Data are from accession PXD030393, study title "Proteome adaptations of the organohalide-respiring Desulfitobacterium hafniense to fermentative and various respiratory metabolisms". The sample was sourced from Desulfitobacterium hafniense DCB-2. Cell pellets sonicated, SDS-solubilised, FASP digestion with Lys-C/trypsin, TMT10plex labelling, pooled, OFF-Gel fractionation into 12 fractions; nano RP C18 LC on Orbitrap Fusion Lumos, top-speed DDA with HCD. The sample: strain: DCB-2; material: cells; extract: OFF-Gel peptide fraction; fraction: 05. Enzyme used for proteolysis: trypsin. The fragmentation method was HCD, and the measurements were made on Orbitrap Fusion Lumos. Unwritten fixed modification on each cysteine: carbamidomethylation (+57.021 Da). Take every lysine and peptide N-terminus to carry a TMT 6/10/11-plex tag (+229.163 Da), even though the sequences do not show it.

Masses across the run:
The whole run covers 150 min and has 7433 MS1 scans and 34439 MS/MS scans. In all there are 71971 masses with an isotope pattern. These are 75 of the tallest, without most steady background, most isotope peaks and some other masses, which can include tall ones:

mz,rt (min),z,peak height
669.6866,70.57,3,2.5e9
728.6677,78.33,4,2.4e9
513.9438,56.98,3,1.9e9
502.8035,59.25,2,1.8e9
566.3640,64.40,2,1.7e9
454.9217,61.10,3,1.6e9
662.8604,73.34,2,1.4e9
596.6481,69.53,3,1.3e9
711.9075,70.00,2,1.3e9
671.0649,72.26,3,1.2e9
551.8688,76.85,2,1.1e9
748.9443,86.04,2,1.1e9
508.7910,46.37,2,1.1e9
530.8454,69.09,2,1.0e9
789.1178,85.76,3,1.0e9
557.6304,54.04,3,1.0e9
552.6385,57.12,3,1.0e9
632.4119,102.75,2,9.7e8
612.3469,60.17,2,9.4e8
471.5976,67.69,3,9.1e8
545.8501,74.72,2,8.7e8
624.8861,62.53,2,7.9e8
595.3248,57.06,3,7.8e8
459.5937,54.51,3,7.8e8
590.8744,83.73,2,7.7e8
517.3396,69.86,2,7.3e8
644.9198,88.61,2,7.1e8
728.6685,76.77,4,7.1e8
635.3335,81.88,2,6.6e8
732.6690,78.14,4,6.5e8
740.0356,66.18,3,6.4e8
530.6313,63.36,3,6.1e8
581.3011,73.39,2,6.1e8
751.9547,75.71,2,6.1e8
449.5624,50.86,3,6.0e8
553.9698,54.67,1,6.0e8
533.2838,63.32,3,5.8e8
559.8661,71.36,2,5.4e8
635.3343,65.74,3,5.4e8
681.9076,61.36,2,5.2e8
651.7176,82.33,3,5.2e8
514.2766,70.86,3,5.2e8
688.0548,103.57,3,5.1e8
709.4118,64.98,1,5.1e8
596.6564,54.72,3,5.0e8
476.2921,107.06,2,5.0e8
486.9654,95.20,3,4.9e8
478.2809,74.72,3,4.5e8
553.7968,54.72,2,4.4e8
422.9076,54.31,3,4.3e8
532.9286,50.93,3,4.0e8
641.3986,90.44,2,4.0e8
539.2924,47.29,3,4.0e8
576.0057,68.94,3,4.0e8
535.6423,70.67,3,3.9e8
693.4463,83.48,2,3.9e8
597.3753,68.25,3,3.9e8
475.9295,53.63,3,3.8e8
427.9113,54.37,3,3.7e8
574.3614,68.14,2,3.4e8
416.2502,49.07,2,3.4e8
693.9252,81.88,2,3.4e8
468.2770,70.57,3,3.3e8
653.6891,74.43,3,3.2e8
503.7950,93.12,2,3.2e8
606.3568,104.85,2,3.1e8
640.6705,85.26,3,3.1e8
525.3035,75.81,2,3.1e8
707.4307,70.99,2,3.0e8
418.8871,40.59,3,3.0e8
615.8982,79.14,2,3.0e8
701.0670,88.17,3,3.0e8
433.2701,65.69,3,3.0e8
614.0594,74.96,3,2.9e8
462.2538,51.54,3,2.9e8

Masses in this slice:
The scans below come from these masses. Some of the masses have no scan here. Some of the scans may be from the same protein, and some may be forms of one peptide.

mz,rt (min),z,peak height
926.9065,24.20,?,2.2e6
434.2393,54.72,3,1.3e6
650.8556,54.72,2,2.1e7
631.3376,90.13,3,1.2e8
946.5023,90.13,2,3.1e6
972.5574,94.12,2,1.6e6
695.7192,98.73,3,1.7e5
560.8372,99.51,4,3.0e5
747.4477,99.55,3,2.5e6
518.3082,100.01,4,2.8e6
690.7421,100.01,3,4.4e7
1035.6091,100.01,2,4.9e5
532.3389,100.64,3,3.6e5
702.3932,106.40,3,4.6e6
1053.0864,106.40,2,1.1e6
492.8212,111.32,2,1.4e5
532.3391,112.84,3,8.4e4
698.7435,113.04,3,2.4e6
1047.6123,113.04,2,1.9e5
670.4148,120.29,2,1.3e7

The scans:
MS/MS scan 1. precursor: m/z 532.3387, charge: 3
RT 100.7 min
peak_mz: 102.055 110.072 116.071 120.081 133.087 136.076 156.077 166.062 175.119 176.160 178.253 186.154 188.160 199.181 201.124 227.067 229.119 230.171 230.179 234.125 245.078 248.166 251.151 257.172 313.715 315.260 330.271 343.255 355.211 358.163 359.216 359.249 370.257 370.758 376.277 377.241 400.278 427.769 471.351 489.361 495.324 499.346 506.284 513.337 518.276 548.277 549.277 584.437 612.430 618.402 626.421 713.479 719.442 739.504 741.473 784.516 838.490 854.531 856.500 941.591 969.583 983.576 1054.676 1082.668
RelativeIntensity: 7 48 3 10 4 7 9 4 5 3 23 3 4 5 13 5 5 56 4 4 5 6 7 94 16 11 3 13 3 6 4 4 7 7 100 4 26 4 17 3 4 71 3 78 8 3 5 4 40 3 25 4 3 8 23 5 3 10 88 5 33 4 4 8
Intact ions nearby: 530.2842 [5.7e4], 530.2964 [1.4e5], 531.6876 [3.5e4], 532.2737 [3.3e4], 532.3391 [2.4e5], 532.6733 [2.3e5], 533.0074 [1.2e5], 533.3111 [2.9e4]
Assignments: y1+ 376.277, y2++ 257.172, b6+ 856.500, y2+ 513.337, b3+ 499.346, intact tag 230.171, H immonium 110.072, b4+ 612.430, b7+ 969.583, b2+ 400.278, y3+ 626.421, b5+ 741.473, a3+ 471.351, y3++ 313.715, b1+ 343.255, int N(+0.98)L-CO 201.124, a1+ 315.260, y5+ 854.531, b8+ 1082.668, y4+ 739.504, int LH 251.151, E immonium 102.055, y4++ 370.257, int IEN(+0.98) 358.163, int N(+0.98)L 229.119, a7+ 941.591, int EN(+0.98)-H2O 227.067, int EN(+0.98) 245.078, y6+ 983.576, a5+ 713.479, y5++ 427.769, a4+ 584.437, y2-H2O+ 495.324, a8+ 1054.676, y1-NH3+ 359.249, b6-H2O+ 838.490
Rank 1: IGVIEN(+0.98)LLHK
Reliability: very strong, 99%
From: Phosphoglycerate kinase (pgk, B8FXW2)

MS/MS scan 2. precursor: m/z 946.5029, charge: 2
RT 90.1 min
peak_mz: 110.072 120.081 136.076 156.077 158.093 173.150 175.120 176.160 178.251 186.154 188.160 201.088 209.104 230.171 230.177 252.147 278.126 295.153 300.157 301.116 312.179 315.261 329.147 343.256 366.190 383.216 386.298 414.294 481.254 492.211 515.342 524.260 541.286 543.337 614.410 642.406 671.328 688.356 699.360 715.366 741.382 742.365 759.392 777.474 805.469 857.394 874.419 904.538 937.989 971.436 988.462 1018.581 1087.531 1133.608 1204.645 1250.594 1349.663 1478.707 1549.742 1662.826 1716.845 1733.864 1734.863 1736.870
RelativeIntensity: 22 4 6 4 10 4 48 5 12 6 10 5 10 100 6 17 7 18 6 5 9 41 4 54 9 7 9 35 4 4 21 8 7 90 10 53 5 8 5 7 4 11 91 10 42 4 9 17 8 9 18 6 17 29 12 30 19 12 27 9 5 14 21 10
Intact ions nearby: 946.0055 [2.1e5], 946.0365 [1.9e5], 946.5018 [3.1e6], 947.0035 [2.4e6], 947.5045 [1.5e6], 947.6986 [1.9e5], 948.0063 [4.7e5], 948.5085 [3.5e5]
Assignments: intact tag 230.171, y7+ 759.392, b3+ 543.337, b1+ 343.256, b4+ 642.406, y1+ 175.120, b5+ 805.469, a1+ 315.261, b2+ 414.294, y11+ 1250.594, b8+ 1133.608, y14+ 1549.742, H immonium 110.072, a3+ 515.342, y12+ 1349.663, y9+ 988.462, y2-NH3+ 295.153, y10+ 1087.531, b6+ 904.538, y13+ 1478.707, b9+ 1204.645, y7-NH3+ 742.365, int AH 209.104, a5+ 777.474, y1-NH3+ 158.093, a4+ 614.410, a2+ 386.298, y8+ 874.419, y9-NH3+ 971.436, y2+ 312.179, y3-NH3+ 366.190, y5-NH3+ 524.260, y6+ 688.356, precursor-NH3++ 937.989, y3+ 383.216, y5+ 541.286, b7+ 1018.581, int AEV 300.157, Y immonium 136.076, int NDA 301.116, int AE 201.088, y6-NH3+ 671.328, F immonium 120.081, y7-H2O+ 741.382, y8-NH3+ 857.394, int VND 329.147, int YVND 492.211
Rank 1: LAEVYVNDAFGTAHR
Reliability: very strong, 99%
From: Phosphoglycerate kinase (pgk, B8FXW2)

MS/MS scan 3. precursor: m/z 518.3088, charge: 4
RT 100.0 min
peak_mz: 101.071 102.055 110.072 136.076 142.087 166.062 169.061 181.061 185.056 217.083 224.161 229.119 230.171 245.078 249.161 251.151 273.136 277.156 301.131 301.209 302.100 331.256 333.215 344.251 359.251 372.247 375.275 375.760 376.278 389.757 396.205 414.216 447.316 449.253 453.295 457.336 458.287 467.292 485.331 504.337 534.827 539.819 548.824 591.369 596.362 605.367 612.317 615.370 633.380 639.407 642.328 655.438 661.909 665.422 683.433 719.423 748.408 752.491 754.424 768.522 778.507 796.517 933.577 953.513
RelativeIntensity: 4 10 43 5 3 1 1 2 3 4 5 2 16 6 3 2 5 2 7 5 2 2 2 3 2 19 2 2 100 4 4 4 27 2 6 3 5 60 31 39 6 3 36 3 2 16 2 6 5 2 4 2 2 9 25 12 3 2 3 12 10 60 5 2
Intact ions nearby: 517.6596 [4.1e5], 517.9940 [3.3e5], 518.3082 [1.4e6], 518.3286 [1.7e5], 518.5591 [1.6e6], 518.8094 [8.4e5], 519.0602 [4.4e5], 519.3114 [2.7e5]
Assignments: y1+ 376.278, b6+ 796.517, b7++ 467.292, H immonium 110.072, y3+ 504.337, b8++ 548.824, b3+ 485.331, y2+ 447.316, b5+ 683.433, b2+ 372.247, b9++ 605.367, intact tag 230.171, b11++ 719.423, a6+ 768.522, b6-H2O+ 778.507, E immonium 102.055, b5-H2O+ 665.422, int HY 301.131, int DE 245.078, y4-H2O+ 615.370, b1+ 301.209, Y immonium 136.076, y2++ 224.161, b7+ 933.577, b7-H2O++ 458.287, y4+ 633.380, int HY-CO 273.136, int DE-CO 217.083, int IHY 414.216, a3+ 457.336, y5+ 748.408, b8-H2O++ 539.819, a2+ 344.251, int YL-CO 249.161, b10++ 661.909, int YL 277.156, a5+ 655.438, y1-NH3+ 359.251, int PTIHY 612.317, int IH 251.151, int DEG 302.100, int PTIH 449.253, b9-H2O++ 596.362, int ID 229.119
Rank 1: AALPTIHYLIDEGAK
Reliability: very strong, 99%
From: Phosphoglycerate kinase (pgk, B8FXW2)

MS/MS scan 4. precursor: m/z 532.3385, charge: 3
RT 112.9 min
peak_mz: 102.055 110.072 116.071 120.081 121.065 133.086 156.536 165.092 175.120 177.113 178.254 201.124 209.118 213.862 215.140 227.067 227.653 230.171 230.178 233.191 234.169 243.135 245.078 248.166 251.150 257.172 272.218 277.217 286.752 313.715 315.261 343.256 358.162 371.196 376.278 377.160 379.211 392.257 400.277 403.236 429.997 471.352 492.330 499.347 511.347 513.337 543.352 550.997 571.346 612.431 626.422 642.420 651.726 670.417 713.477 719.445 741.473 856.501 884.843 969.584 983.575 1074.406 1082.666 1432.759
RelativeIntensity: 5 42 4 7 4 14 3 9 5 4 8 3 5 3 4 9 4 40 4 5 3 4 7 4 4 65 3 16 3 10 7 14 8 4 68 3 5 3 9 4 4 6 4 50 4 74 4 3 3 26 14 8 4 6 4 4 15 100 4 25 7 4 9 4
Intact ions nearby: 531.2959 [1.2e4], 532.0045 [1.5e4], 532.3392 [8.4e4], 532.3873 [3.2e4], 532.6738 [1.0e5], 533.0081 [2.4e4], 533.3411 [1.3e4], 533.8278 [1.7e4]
The same precursor as scan 1, but 12 min later. Shared peaks include that scan's b7+, b8+, y1+, y2+, y2++, y3+, y3++ and y6+.
Assignments: b6+ 856.501, y2+ 513.337, y1+ 376.278, y2++ 257.172, b3+ 499.347, H immonium 110.072, intact tag 230.171, b4+ 612.431, b7+ 969.584, b5+ 741.473, b1+ 343.256, y3+ 626.422, y3++ 313.715, b8+ 1082.666, b2+ 400.277, int EN(+0.98)-H2O 227.067, int IEN(+0.98) 358.162, int EN(+0.98) 245.078, y6+ 983.575, a1+ 315.261, a3+ 471.352, E immonium 102.055, int IE 243.135, a5+ 713.477, int LH 251.150, int IE-CO 215.140
Rank 1: IGVIEN(+0.98)LLHK
Reliability: very strong, 99%
From: Phosphoglycerate kinase (pgk, B8FXW2)

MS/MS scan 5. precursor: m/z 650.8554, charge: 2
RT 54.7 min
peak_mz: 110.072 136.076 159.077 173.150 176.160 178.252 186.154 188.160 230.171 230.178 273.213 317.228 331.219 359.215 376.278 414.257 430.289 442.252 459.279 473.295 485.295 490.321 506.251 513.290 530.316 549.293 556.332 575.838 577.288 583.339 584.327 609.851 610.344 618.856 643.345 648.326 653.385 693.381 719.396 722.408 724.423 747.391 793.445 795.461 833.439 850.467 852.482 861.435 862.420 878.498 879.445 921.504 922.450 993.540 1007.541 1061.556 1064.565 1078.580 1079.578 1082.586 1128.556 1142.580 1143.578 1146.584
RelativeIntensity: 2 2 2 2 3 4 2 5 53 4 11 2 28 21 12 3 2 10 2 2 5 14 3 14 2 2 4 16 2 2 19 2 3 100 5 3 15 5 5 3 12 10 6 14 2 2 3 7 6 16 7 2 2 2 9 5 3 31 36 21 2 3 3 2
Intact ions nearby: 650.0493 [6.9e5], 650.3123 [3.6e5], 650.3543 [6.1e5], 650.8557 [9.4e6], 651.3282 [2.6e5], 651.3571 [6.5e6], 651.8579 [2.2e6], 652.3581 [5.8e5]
Assignments: precursor-CH4SO++ 618.856, intact tag 230.171, a1+ 331.219, b1+ 359.215, b4-CH4SO+ 584.327, y6-CH4SO+ 878.498, y3+ 653.385, y2+ 490.321, y5+ 795.461, b3-CH4SO+ 513.290, y4+ 724.423, y1+ 376.278, b5-CH4SO+ 747.391, b2-CH4SO+ 442.252, b6-CH4SO+ 861.435, b2+ 506.251, b4+ 648.326, b3+ 577.288, y2-NH3+ 473.295, Y immonium 136.076, a3+ 549.293
Rank 1: EM(+15.99)AAYNK
Reliability: very strong, 99%
From: Chaperone protein DnaK (dnaK, B8FUN4)

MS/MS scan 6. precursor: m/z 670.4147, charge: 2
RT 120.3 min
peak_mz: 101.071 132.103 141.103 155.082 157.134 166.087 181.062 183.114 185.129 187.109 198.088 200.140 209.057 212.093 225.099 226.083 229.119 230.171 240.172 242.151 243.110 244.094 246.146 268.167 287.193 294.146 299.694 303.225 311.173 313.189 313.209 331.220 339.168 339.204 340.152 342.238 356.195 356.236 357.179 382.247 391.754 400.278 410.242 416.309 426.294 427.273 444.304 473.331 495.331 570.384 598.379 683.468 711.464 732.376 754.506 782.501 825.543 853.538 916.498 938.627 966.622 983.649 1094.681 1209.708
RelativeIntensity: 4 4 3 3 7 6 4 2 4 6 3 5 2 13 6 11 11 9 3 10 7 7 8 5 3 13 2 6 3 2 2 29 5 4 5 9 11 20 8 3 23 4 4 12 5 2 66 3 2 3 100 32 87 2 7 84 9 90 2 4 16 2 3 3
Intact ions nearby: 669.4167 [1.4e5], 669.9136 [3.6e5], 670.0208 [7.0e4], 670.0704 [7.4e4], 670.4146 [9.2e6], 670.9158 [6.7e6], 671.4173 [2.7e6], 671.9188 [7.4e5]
Assignments: b4+ 598.379, b7+ 853.538, b5+ 711.464, b6+ 782.501, b2+ 444.304, a5+ 683.468, b1+ 331.220, b8+ 966.622, a2+ 416.309, y3-H2O+ 356.195, y2-NH3+ 229.119, int LQ 242.151, a7+ 825.543, intact tag 230.171, y2+ 246.146, y3-NH3+ 357.179, int IA-CO 157.134, int QN 243.110, a6+ 754.506, a1+ 303.225, b2-H2O+ 426.294, int LPG 268.167, int IA 185.129, int PGIAA 410.242, Q immonium 101.071, int PGIA 339.204, y1+ 132.103, a8+ 938.627, b9+ 1094.681, a4+ 570.384, int PG 155.082, int ALQ 313.189
Rank 1: TLPGIAALQNI
Reliability: very strong, 99%
From: Phosphoglycerate kinase (pgk, B8FXW2)

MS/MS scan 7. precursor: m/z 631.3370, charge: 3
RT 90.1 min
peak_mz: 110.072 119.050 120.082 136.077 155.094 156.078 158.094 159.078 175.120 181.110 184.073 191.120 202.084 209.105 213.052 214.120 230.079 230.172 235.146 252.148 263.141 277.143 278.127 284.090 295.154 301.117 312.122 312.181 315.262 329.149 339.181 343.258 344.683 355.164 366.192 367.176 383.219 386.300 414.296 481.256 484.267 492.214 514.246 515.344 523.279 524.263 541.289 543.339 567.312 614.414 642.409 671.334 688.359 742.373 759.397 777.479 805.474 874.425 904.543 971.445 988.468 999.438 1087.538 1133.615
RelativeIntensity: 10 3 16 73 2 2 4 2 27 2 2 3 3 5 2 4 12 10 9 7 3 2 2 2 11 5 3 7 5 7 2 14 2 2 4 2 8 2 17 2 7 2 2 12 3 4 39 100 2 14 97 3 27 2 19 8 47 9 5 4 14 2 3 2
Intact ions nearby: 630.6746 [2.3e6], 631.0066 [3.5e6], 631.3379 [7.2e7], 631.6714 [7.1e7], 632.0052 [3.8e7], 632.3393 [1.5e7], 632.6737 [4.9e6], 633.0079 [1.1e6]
Same neutral mass as scan 2, at another charge and at about the same time. Recurring here: scan 2's y2+, y3+, y5+, y6+, y7+, y8+, y9+ and y10+.
Assignments: b3+ 543.339, b4+ 642.409, Y immonium 136.077, b5+ 805.474, y5+ 541.289, y6+ 688.359, y1+ 175.120, y7+ 759.397, b2+ 414.296, F immonium 120.082, y9+ 988.468, b1+ 343.258, a4+ 614.414, int ND 230.079, a3+ 515.344, y2-NH3+ 295.154, H immonium 110.072, intact tag 230.172, y8+ 874.425, int VY-CO 235.146, a5+ 777.479, y3+ 383.219, y2+ 312.181, int VND 329.149, y4+ 484.267, a1+ 315.262, int NDA 301.117, b6+ 904.543, int AH 209.105, y3-NH3+ 366.192, y5-NH3+ 524.263, y1-NH3+ 158.094, y9-NH3+ 971.445, int VN 214.120, int VY 263.141, y5-H2O+ 523.279, y10+ 1087.538, int ND-CO 202.084, y6-NH3+ 671.334, b8+ 1133.615, int GTAH 367.176, y6++ 344.683, a2+ 386.300, y7-NH3+ 742.373, int GT 159.078, int AH-CO 181.110, int YVND 492.214
Rank 1: LAEVYVNDAFGTAHR
Reliability: very strong, 99%
From: Phosphoglycerate kinase (pgk, B8FXW2)

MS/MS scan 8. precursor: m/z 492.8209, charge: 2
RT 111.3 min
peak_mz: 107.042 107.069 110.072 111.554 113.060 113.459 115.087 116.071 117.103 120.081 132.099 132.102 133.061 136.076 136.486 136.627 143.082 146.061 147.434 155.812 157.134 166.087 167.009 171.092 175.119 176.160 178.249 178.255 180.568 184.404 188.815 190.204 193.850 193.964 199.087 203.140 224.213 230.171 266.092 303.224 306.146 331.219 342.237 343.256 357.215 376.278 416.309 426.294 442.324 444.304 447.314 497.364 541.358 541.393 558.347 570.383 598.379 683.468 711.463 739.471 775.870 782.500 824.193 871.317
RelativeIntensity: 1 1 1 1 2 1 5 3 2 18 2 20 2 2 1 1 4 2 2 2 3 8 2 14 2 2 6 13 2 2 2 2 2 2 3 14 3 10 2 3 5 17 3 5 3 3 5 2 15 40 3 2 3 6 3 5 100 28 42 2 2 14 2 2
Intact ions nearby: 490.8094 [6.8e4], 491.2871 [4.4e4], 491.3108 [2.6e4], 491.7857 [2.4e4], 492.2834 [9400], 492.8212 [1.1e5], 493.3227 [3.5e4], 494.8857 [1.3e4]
Relative to scan 6, the neutral mass is about 355.19 Da lighter. The peaks in common include scan 6's b1+, b2+, b4+, b5+, b6+ and y1+.
Assignments: b4+ 598.379, b5+ 711.463, b2+ 444.304, a5+ 683.468, y1+ 132.102, b1+ 331.219, b6+ 782.500, y2+ 203.140, intact tag 230.171, int AA-CO 115.087, a4+ 570.383, a2+ 416.309, int AA 143.082, a1+ 303.224, b3+ 541.358, b2-H2O+ 426.294
Rank 1: TLPGIAAL
Reliability: very strong, 99%
From: Phosphoglycerate kinase (pgk, B8FXW2)

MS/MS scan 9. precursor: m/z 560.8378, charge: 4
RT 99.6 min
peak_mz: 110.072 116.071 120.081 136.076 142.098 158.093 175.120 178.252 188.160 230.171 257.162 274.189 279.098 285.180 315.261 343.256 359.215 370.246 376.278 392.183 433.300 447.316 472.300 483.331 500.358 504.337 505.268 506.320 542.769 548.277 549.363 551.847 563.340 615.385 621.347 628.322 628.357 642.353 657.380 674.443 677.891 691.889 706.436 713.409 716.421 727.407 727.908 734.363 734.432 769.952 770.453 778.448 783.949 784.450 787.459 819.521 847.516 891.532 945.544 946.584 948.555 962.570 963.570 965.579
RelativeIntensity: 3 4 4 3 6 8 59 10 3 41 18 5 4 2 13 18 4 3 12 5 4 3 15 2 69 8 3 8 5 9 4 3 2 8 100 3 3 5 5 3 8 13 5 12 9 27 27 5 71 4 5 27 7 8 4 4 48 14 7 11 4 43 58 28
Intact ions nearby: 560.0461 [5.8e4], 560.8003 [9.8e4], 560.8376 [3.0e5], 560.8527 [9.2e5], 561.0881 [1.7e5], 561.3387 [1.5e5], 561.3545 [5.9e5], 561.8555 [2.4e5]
Assignments: intact tag 230.171, b11++ 13C 727.908, b11++ 727.407, b10++ 691.889, y1+ 376.278, y3+ 504.337, b12++ 13C 784.450, b12++ 783.949, b4+ 657.380, b9++ 642.353, F immonium 120.081, y2+ 447.316, y5+ 674.443
Rank 1: ALENPERPFVAIIGGAK
Reliability: strong, 90%
From: Phosphoglycerate kinase (pgk, B8FXW2)
Apparently also in the isolation window: IYDLIVR/2 at m/z 560.85, with y1+ 175.120, y2+ 274.189, y4+ 500.358, b2+ 506.320, y5+ 615.385, b3+ 621.347, b4+ 734.432, y6+ 778.448, b5+ 847.516, b6+ 946.584

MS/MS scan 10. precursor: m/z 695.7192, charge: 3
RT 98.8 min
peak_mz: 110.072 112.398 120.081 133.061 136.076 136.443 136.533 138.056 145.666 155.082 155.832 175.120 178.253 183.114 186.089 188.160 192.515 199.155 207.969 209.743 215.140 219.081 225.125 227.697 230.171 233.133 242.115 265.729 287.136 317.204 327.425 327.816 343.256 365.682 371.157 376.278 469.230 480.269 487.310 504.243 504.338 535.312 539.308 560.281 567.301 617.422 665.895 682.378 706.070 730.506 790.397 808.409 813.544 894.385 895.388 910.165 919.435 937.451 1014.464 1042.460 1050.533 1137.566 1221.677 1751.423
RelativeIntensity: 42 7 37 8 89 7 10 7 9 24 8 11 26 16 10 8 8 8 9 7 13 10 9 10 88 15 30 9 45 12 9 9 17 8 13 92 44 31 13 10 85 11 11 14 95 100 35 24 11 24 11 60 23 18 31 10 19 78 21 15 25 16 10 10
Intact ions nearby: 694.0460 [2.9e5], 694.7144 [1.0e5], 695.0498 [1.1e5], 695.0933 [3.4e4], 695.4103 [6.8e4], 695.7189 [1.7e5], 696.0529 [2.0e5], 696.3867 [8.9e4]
Assignments: y3+ 617.422, b3+ 567.301, y1+ 376.278, Y immonium 136.076, intact tag 230.171, y2+ 504.338, b6+ 937.451, b5+ 808.409, b2+ 480.269, int P(+15.99)Q 242.115, b7+ 1050.533, y4+ 730.506, y5-CH4SO+ 813.544, b6-H2O+ 919.435, b8+ 1137.566, y2-NH3+ 487.310, int P(+15.99)QE 371.157, b1+ 317.204, b5-H2O+ 790.397, a3+ 539.308, int AM(+15.99) 219.081
Rank 1: SYSP(+15.99)QEISAM(+15.99)ILQK
Reliability: moderate, 75%
From: Chaperone protein DnaK (dnaK, B8FUN4), if the peptide is right

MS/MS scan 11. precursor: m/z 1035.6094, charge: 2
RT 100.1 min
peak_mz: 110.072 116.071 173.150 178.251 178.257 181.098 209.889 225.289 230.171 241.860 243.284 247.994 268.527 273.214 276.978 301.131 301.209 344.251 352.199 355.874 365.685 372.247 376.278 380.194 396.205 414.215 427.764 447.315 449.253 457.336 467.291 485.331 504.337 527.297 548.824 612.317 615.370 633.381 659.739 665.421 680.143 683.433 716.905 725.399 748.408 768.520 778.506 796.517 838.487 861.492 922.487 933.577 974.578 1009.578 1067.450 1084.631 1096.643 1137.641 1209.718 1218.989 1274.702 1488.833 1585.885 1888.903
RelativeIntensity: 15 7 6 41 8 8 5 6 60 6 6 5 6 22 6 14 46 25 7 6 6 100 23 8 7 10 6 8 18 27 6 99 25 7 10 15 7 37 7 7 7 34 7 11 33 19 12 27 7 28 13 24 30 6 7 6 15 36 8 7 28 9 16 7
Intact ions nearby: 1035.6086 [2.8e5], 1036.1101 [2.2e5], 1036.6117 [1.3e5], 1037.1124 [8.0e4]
The same neutral mass as scan 3, at another charge and at about the same time. Recurring here: scan 3's b7+, b7++, b8++, y1+, y2+, y3+, y4+ and y5+.
Assignments: b2+ 372.247, b3+ 485.331, intact tag 230.171, b1+ 301.209, y4+ 633.381, y8+ 1137.641, b5+ 683.433, y5+ 748.408, y7+ 974.578, y9+ 1274.702, y6+ 861.492, a3+ 457.336, b6+ 796.517, a2+ 344.251, y3+ 504.337, b7+ 933.577, y1+ 376.278, a1+ 273.214, a6+ 768.520, int PTIH 449.253, y12+ 1585.885, H immonium 110.072, b8+ 1096.643, int PTIHY 612.317, int HY 301.131, b6-H2O+ 778.506, int PTIHYL 725.399, int IHY 414.215, b8++ 548.824, y11+ 1488.833, y2+ 447.315, b9+ 1209.718, b5-H2O+ 665.421, int IHYL 527.297, y4-H2O+ 615.370, int TIH 352.199, b7++ 467.291
Rank 1: AALPTIHYLIDEGAK
Reliability: very strong, 99%
From: Phosphoglycerate kinase (pgk, B8FXW2)

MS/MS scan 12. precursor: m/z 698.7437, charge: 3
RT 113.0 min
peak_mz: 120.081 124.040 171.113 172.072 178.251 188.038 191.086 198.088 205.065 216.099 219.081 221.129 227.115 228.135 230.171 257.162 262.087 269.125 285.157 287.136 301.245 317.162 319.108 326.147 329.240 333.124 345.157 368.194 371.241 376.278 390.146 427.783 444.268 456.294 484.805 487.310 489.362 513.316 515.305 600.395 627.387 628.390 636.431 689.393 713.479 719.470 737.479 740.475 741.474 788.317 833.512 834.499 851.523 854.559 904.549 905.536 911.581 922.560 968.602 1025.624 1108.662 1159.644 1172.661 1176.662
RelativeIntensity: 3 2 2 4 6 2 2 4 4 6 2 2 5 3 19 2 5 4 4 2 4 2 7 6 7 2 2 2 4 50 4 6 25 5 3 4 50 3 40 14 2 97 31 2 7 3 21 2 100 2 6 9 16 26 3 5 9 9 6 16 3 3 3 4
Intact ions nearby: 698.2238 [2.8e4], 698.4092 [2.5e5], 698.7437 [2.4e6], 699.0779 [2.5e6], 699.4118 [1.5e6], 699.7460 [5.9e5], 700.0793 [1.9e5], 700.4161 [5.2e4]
Assignments: b5+ 741.474, b4+ 628.390, y1+ 376.278, y2+ 489.362, b3+ 515.305, y3+ 636.431, b6+ 854.559, b2+ 444.268, y4+ 737.479, intact tag 230.171, b9+ 1025.624, y5+ 851.523, a4+ 600.395, y5-NH3+ 834.499, y6+ 922.560, b7+ 911.581, int GGGM(+15.99) 319.108, a5+ 713.479, b1+ 329.240, b8+ 968.602, y5-H2O+ 833.512, int NT 216.099, int GGM(+15.99) 262.087, y6-NH3+ 905.536, int GGG 172.072, y10-CH4SO+ 1176.662, int NT-H2O 198.088, a1+ 301.245, int ANT-H2O 269.125, int IGGG 285.157, int GM(+15.99)AN 390.146, int GM(+15.99) 205.065, a3+ 487.310, F immonium 120.081, int IGG 228.135, y4-H2O+ 719.470, y6-H2O+ 904.549, b10-CH4SO+ 1108.662, b10+ 1172.661, int ANT 287.136, int M(+15.99)AN 333.124, int M(+15.99)A-CO 191.086, int IG 171.113, int M(+15.99)A 219.081
Rank 1: VDALIIGGGM(+15.99)ANTFLK
Reliability: very strong, 99%
From: Phosphoglycerate kinase (pgk, B8FXW2)

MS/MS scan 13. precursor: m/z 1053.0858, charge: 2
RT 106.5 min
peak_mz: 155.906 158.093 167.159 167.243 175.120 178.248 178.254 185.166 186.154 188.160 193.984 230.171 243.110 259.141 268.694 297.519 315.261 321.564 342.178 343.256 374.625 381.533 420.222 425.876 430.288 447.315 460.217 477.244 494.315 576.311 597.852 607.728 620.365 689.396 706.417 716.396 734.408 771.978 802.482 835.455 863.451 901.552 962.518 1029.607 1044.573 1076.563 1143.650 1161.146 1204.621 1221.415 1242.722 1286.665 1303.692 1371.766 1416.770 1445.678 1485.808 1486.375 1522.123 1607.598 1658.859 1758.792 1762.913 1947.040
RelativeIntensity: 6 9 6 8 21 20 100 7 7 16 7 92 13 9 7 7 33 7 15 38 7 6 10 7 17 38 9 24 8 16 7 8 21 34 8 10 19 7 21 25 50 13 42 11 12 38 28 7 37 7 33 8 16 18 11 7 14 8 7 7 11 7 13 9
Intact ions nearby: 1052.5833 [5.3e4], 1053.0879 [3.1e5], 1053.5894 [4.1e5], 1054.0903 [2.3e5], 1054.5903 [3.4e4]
Assignments: intact tag 230.171, b5+ 863.451, b6+ 962.518, b1+ 343.256, b7+ 1076.563, b8+ 1204.621, y7+ 689.396, y12+ 1242.722, a1+ 315.261, y11+ 1143.650, a5+ 835.455, y5+ 477.244, b3+ 620.365, y1+ 175.120, y8+ 802.482, b4+ 734.408, y13+ 1371.766, b2+ 430.288, b9+ 1303.692, y6+ 576.311, int VNQ 342.178, y14+ 1485.808, y16+ 1762.913, y9+ 901.552, int NQ 243.110, precursor-NH3++ 1044.573, y10+ 1029.607, b10+ 1416.770, y15-NH3+ 1658.859, b4-H2O+ 716.396, y4+ 420.222, y2-NH3+ 259.141, y5-NH3+ 460.217, y1-NH3+ 158.093, b9-NH3+ 1286.665
Rank 1: LSW(+3.99)NEVNQVILVGGSTR
Reliability: strong, 90%
From: Chaperone protein DnaK (dnaK, B8FUN4)

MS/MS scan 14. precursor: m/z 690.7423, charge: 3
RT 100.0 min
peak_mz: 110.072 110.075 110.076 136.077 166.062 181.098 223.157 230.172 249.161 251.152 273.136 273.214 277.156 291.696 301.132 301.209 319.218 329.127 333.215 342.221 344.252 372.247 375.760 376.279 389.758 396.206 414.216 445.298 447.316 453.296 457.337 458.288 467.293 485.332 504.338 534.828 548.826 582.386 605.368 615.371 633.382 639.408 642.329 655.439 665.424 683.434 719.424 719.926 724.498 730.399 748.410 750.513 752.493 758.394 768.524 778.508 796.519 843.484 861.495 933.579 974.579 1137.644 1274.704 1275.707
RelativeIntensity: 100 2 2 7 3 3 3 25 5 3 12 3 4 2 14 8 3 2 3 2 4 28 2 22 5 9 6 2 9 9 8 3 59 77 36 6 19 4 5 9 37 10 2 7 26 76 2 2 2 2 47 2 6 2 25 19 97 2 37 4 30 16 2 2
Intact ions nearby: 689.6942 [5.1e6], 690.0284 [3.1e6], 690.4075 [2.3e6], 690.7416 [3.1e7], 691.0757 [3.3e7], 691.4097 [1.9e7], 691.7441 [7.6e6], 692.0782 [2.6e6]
The same neutral mass as scan 11, at another charge and at about the same time. Shared peaks include scan 11's y2+, y3+, y4+, y5+, y6+, y7+, y8+ and y9+.
Assignments: H immonium 110.072, b6+ 796.519, b3+ 485.332, b5+ 683.434, b7++ 467.293, y5+ 748.410, y6+ 861.495, y4+ 633.382, y3+ 504.338, y7+ 974.579, b2+ 372.247, b5-H2O+ 665.424, intact tag 230.172, a6+ 768.524, y1+ 376.279, b6-H2O+ 778.508, b8++ 548.826, y8+ 1137.644, int HY 301.132, int HY-CO 273.136, y2+ 447.316, y4-H2O+ 615.371, b1+ 301.209, a3+ 457.337, a5+ 655.439, Y immonium 136.077, int IHY 414.216, int YL-CO 249.161, b9++ 605.368, a2+ 344.252, b4+ 582.386, int YL 277.156, b7+ 933.579, a1+ 273.214, int IH 251.152, int IH-CO 223.157, b7-H2O++ 458.288, y9+ 13C 1275.707, y9+ 1274.704, b11++ 13C 719.926, b11++ 719.424, y5-H2O+ 730.399, y6-H2O+ 843.484
Rank 1: AALPTIHYLIDEGAK
Reliability: very strong, 99%
From: Phosphoglycerate kinase (pgk, B8FXW2)

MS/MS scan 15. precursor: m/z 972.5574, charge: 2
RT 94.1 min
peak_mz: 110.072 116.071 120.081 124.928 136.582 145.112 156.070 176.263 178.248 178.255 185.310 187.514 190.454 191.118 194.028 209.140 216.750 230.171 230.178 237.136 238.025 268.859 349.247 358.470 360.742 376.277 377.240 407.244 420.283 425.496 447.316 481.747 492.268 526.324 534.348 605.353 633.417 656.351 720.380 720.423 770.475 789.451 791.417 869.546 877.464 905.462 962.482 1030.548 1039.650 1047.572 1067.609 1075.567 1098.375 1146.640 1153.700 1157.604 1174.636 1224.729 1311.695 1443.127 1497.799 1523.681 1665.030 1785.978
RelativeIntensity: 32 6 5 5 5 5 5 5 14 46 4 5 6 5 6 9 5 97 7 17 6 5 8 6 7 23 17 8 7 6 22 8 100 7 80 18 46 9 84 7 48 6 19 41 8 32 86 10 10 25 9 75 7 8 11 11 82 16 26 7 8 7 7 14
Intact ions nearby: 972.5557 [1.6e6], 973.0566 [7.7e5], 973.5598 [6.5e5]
Assignments: b2+ 492.268, intact tag 230.171, b7+ 962.482, b4+ 720.380, b9+ 1174.636, y3+ 534.348, b8+ 1075.567, y5+ 770.475, y4+ 633.417, y6+ 869.546, b6+ 905.462, H immonium 110.072, b10+ 1311.695, a8+ 1047.572, y1+ 376.277, y2+ 447.316, b5+ 791.417, b3+ 605.353, int VH 237.136, b1+ 377.240, y10+ 1224.729, b9-NH3+ 1157.604, y9+ 1153.700, y8+ 1039.650, int VH-CO 209.140, b10++ 656.351, a9+ 1146.640, a1+ 349.247, b12+ 1497.799, a6+ 877.464, int GIVH 407.244, F immonium 120.081
Rank 1: FDIDANGIVHVSAK
Reliability: very strong, 99%
From: Chaperone protein DnaK (dnaK, B8FUN4)

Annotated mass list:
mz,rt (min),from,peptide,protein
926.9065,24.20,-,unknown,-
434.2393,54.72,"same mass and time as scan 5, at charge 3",EM(+15.99)AAYNK,dnaK
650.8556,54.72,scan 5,EM(+15.99)AAYNK,dnaK
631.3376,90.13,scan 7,LAEVYVNDAFGTAHR,pgk
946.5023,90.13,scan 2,LAEVYVNDAFGTAHR,pgk
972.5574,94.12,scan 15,FDIDANGIVHVSAK,dnaK
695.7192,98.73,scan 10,SYSP(+15.99)QEISAM(+15.99)ILQK (uncertain),"dnaK, if the peptide is right"
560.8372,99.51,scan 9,ALENPERPFVAIIGGAK,pgk
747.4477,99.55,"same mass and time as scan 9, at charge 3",ALENPERPFVAIIGGAK,pgk
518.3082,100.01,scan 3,AALPTIHYLIDEGAK,pgk
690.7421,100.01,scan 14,AALPTIHYLIDEGAK,pgk
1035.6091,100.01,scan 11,AALPTIHYLIDEGAK,pgk
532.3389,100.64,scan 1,IGVIEN(+0.98)LLHK,pgk
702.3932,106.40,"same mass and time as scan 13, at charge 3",LSW(+3.99)NEVNQVILVGGSTR,dnaK
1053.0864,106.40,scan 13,LSW(+3.99)NEVNQVILVGGSTR,dnaK
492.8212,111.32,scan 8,TLPGIAAL,pgk
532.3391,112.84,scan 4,IGVIEN(+0.98)LLHK,pgk
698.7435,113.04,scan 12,VDALIIGGGM(+15.99)ANTFLK,pgk
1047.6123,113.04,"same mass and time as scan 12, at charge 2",VDALIIGGGM(+15.99)ANTFLK,pgk
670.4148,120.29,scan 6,TLPGIAALQNI,pgk

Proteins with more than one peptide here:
- Scans 1, 2, 3, 4, 6, 7, 8, 9, 11, 12 and 14: 7 peptides of Phosphoglycerate kinase (pgk, B8FXW2). These scans cover residues 41-55, 139-153, 183-199, 204-229 and 385-395 of its 395 residues.
- Scans 5, 13 and 15: 3 peptides of Chaperone protein DnaK (dnaK, B8FUN4). These scans cover residues 300-316, 417-423 and 447-460 of its 614 residues. Scan 10 may belong here too.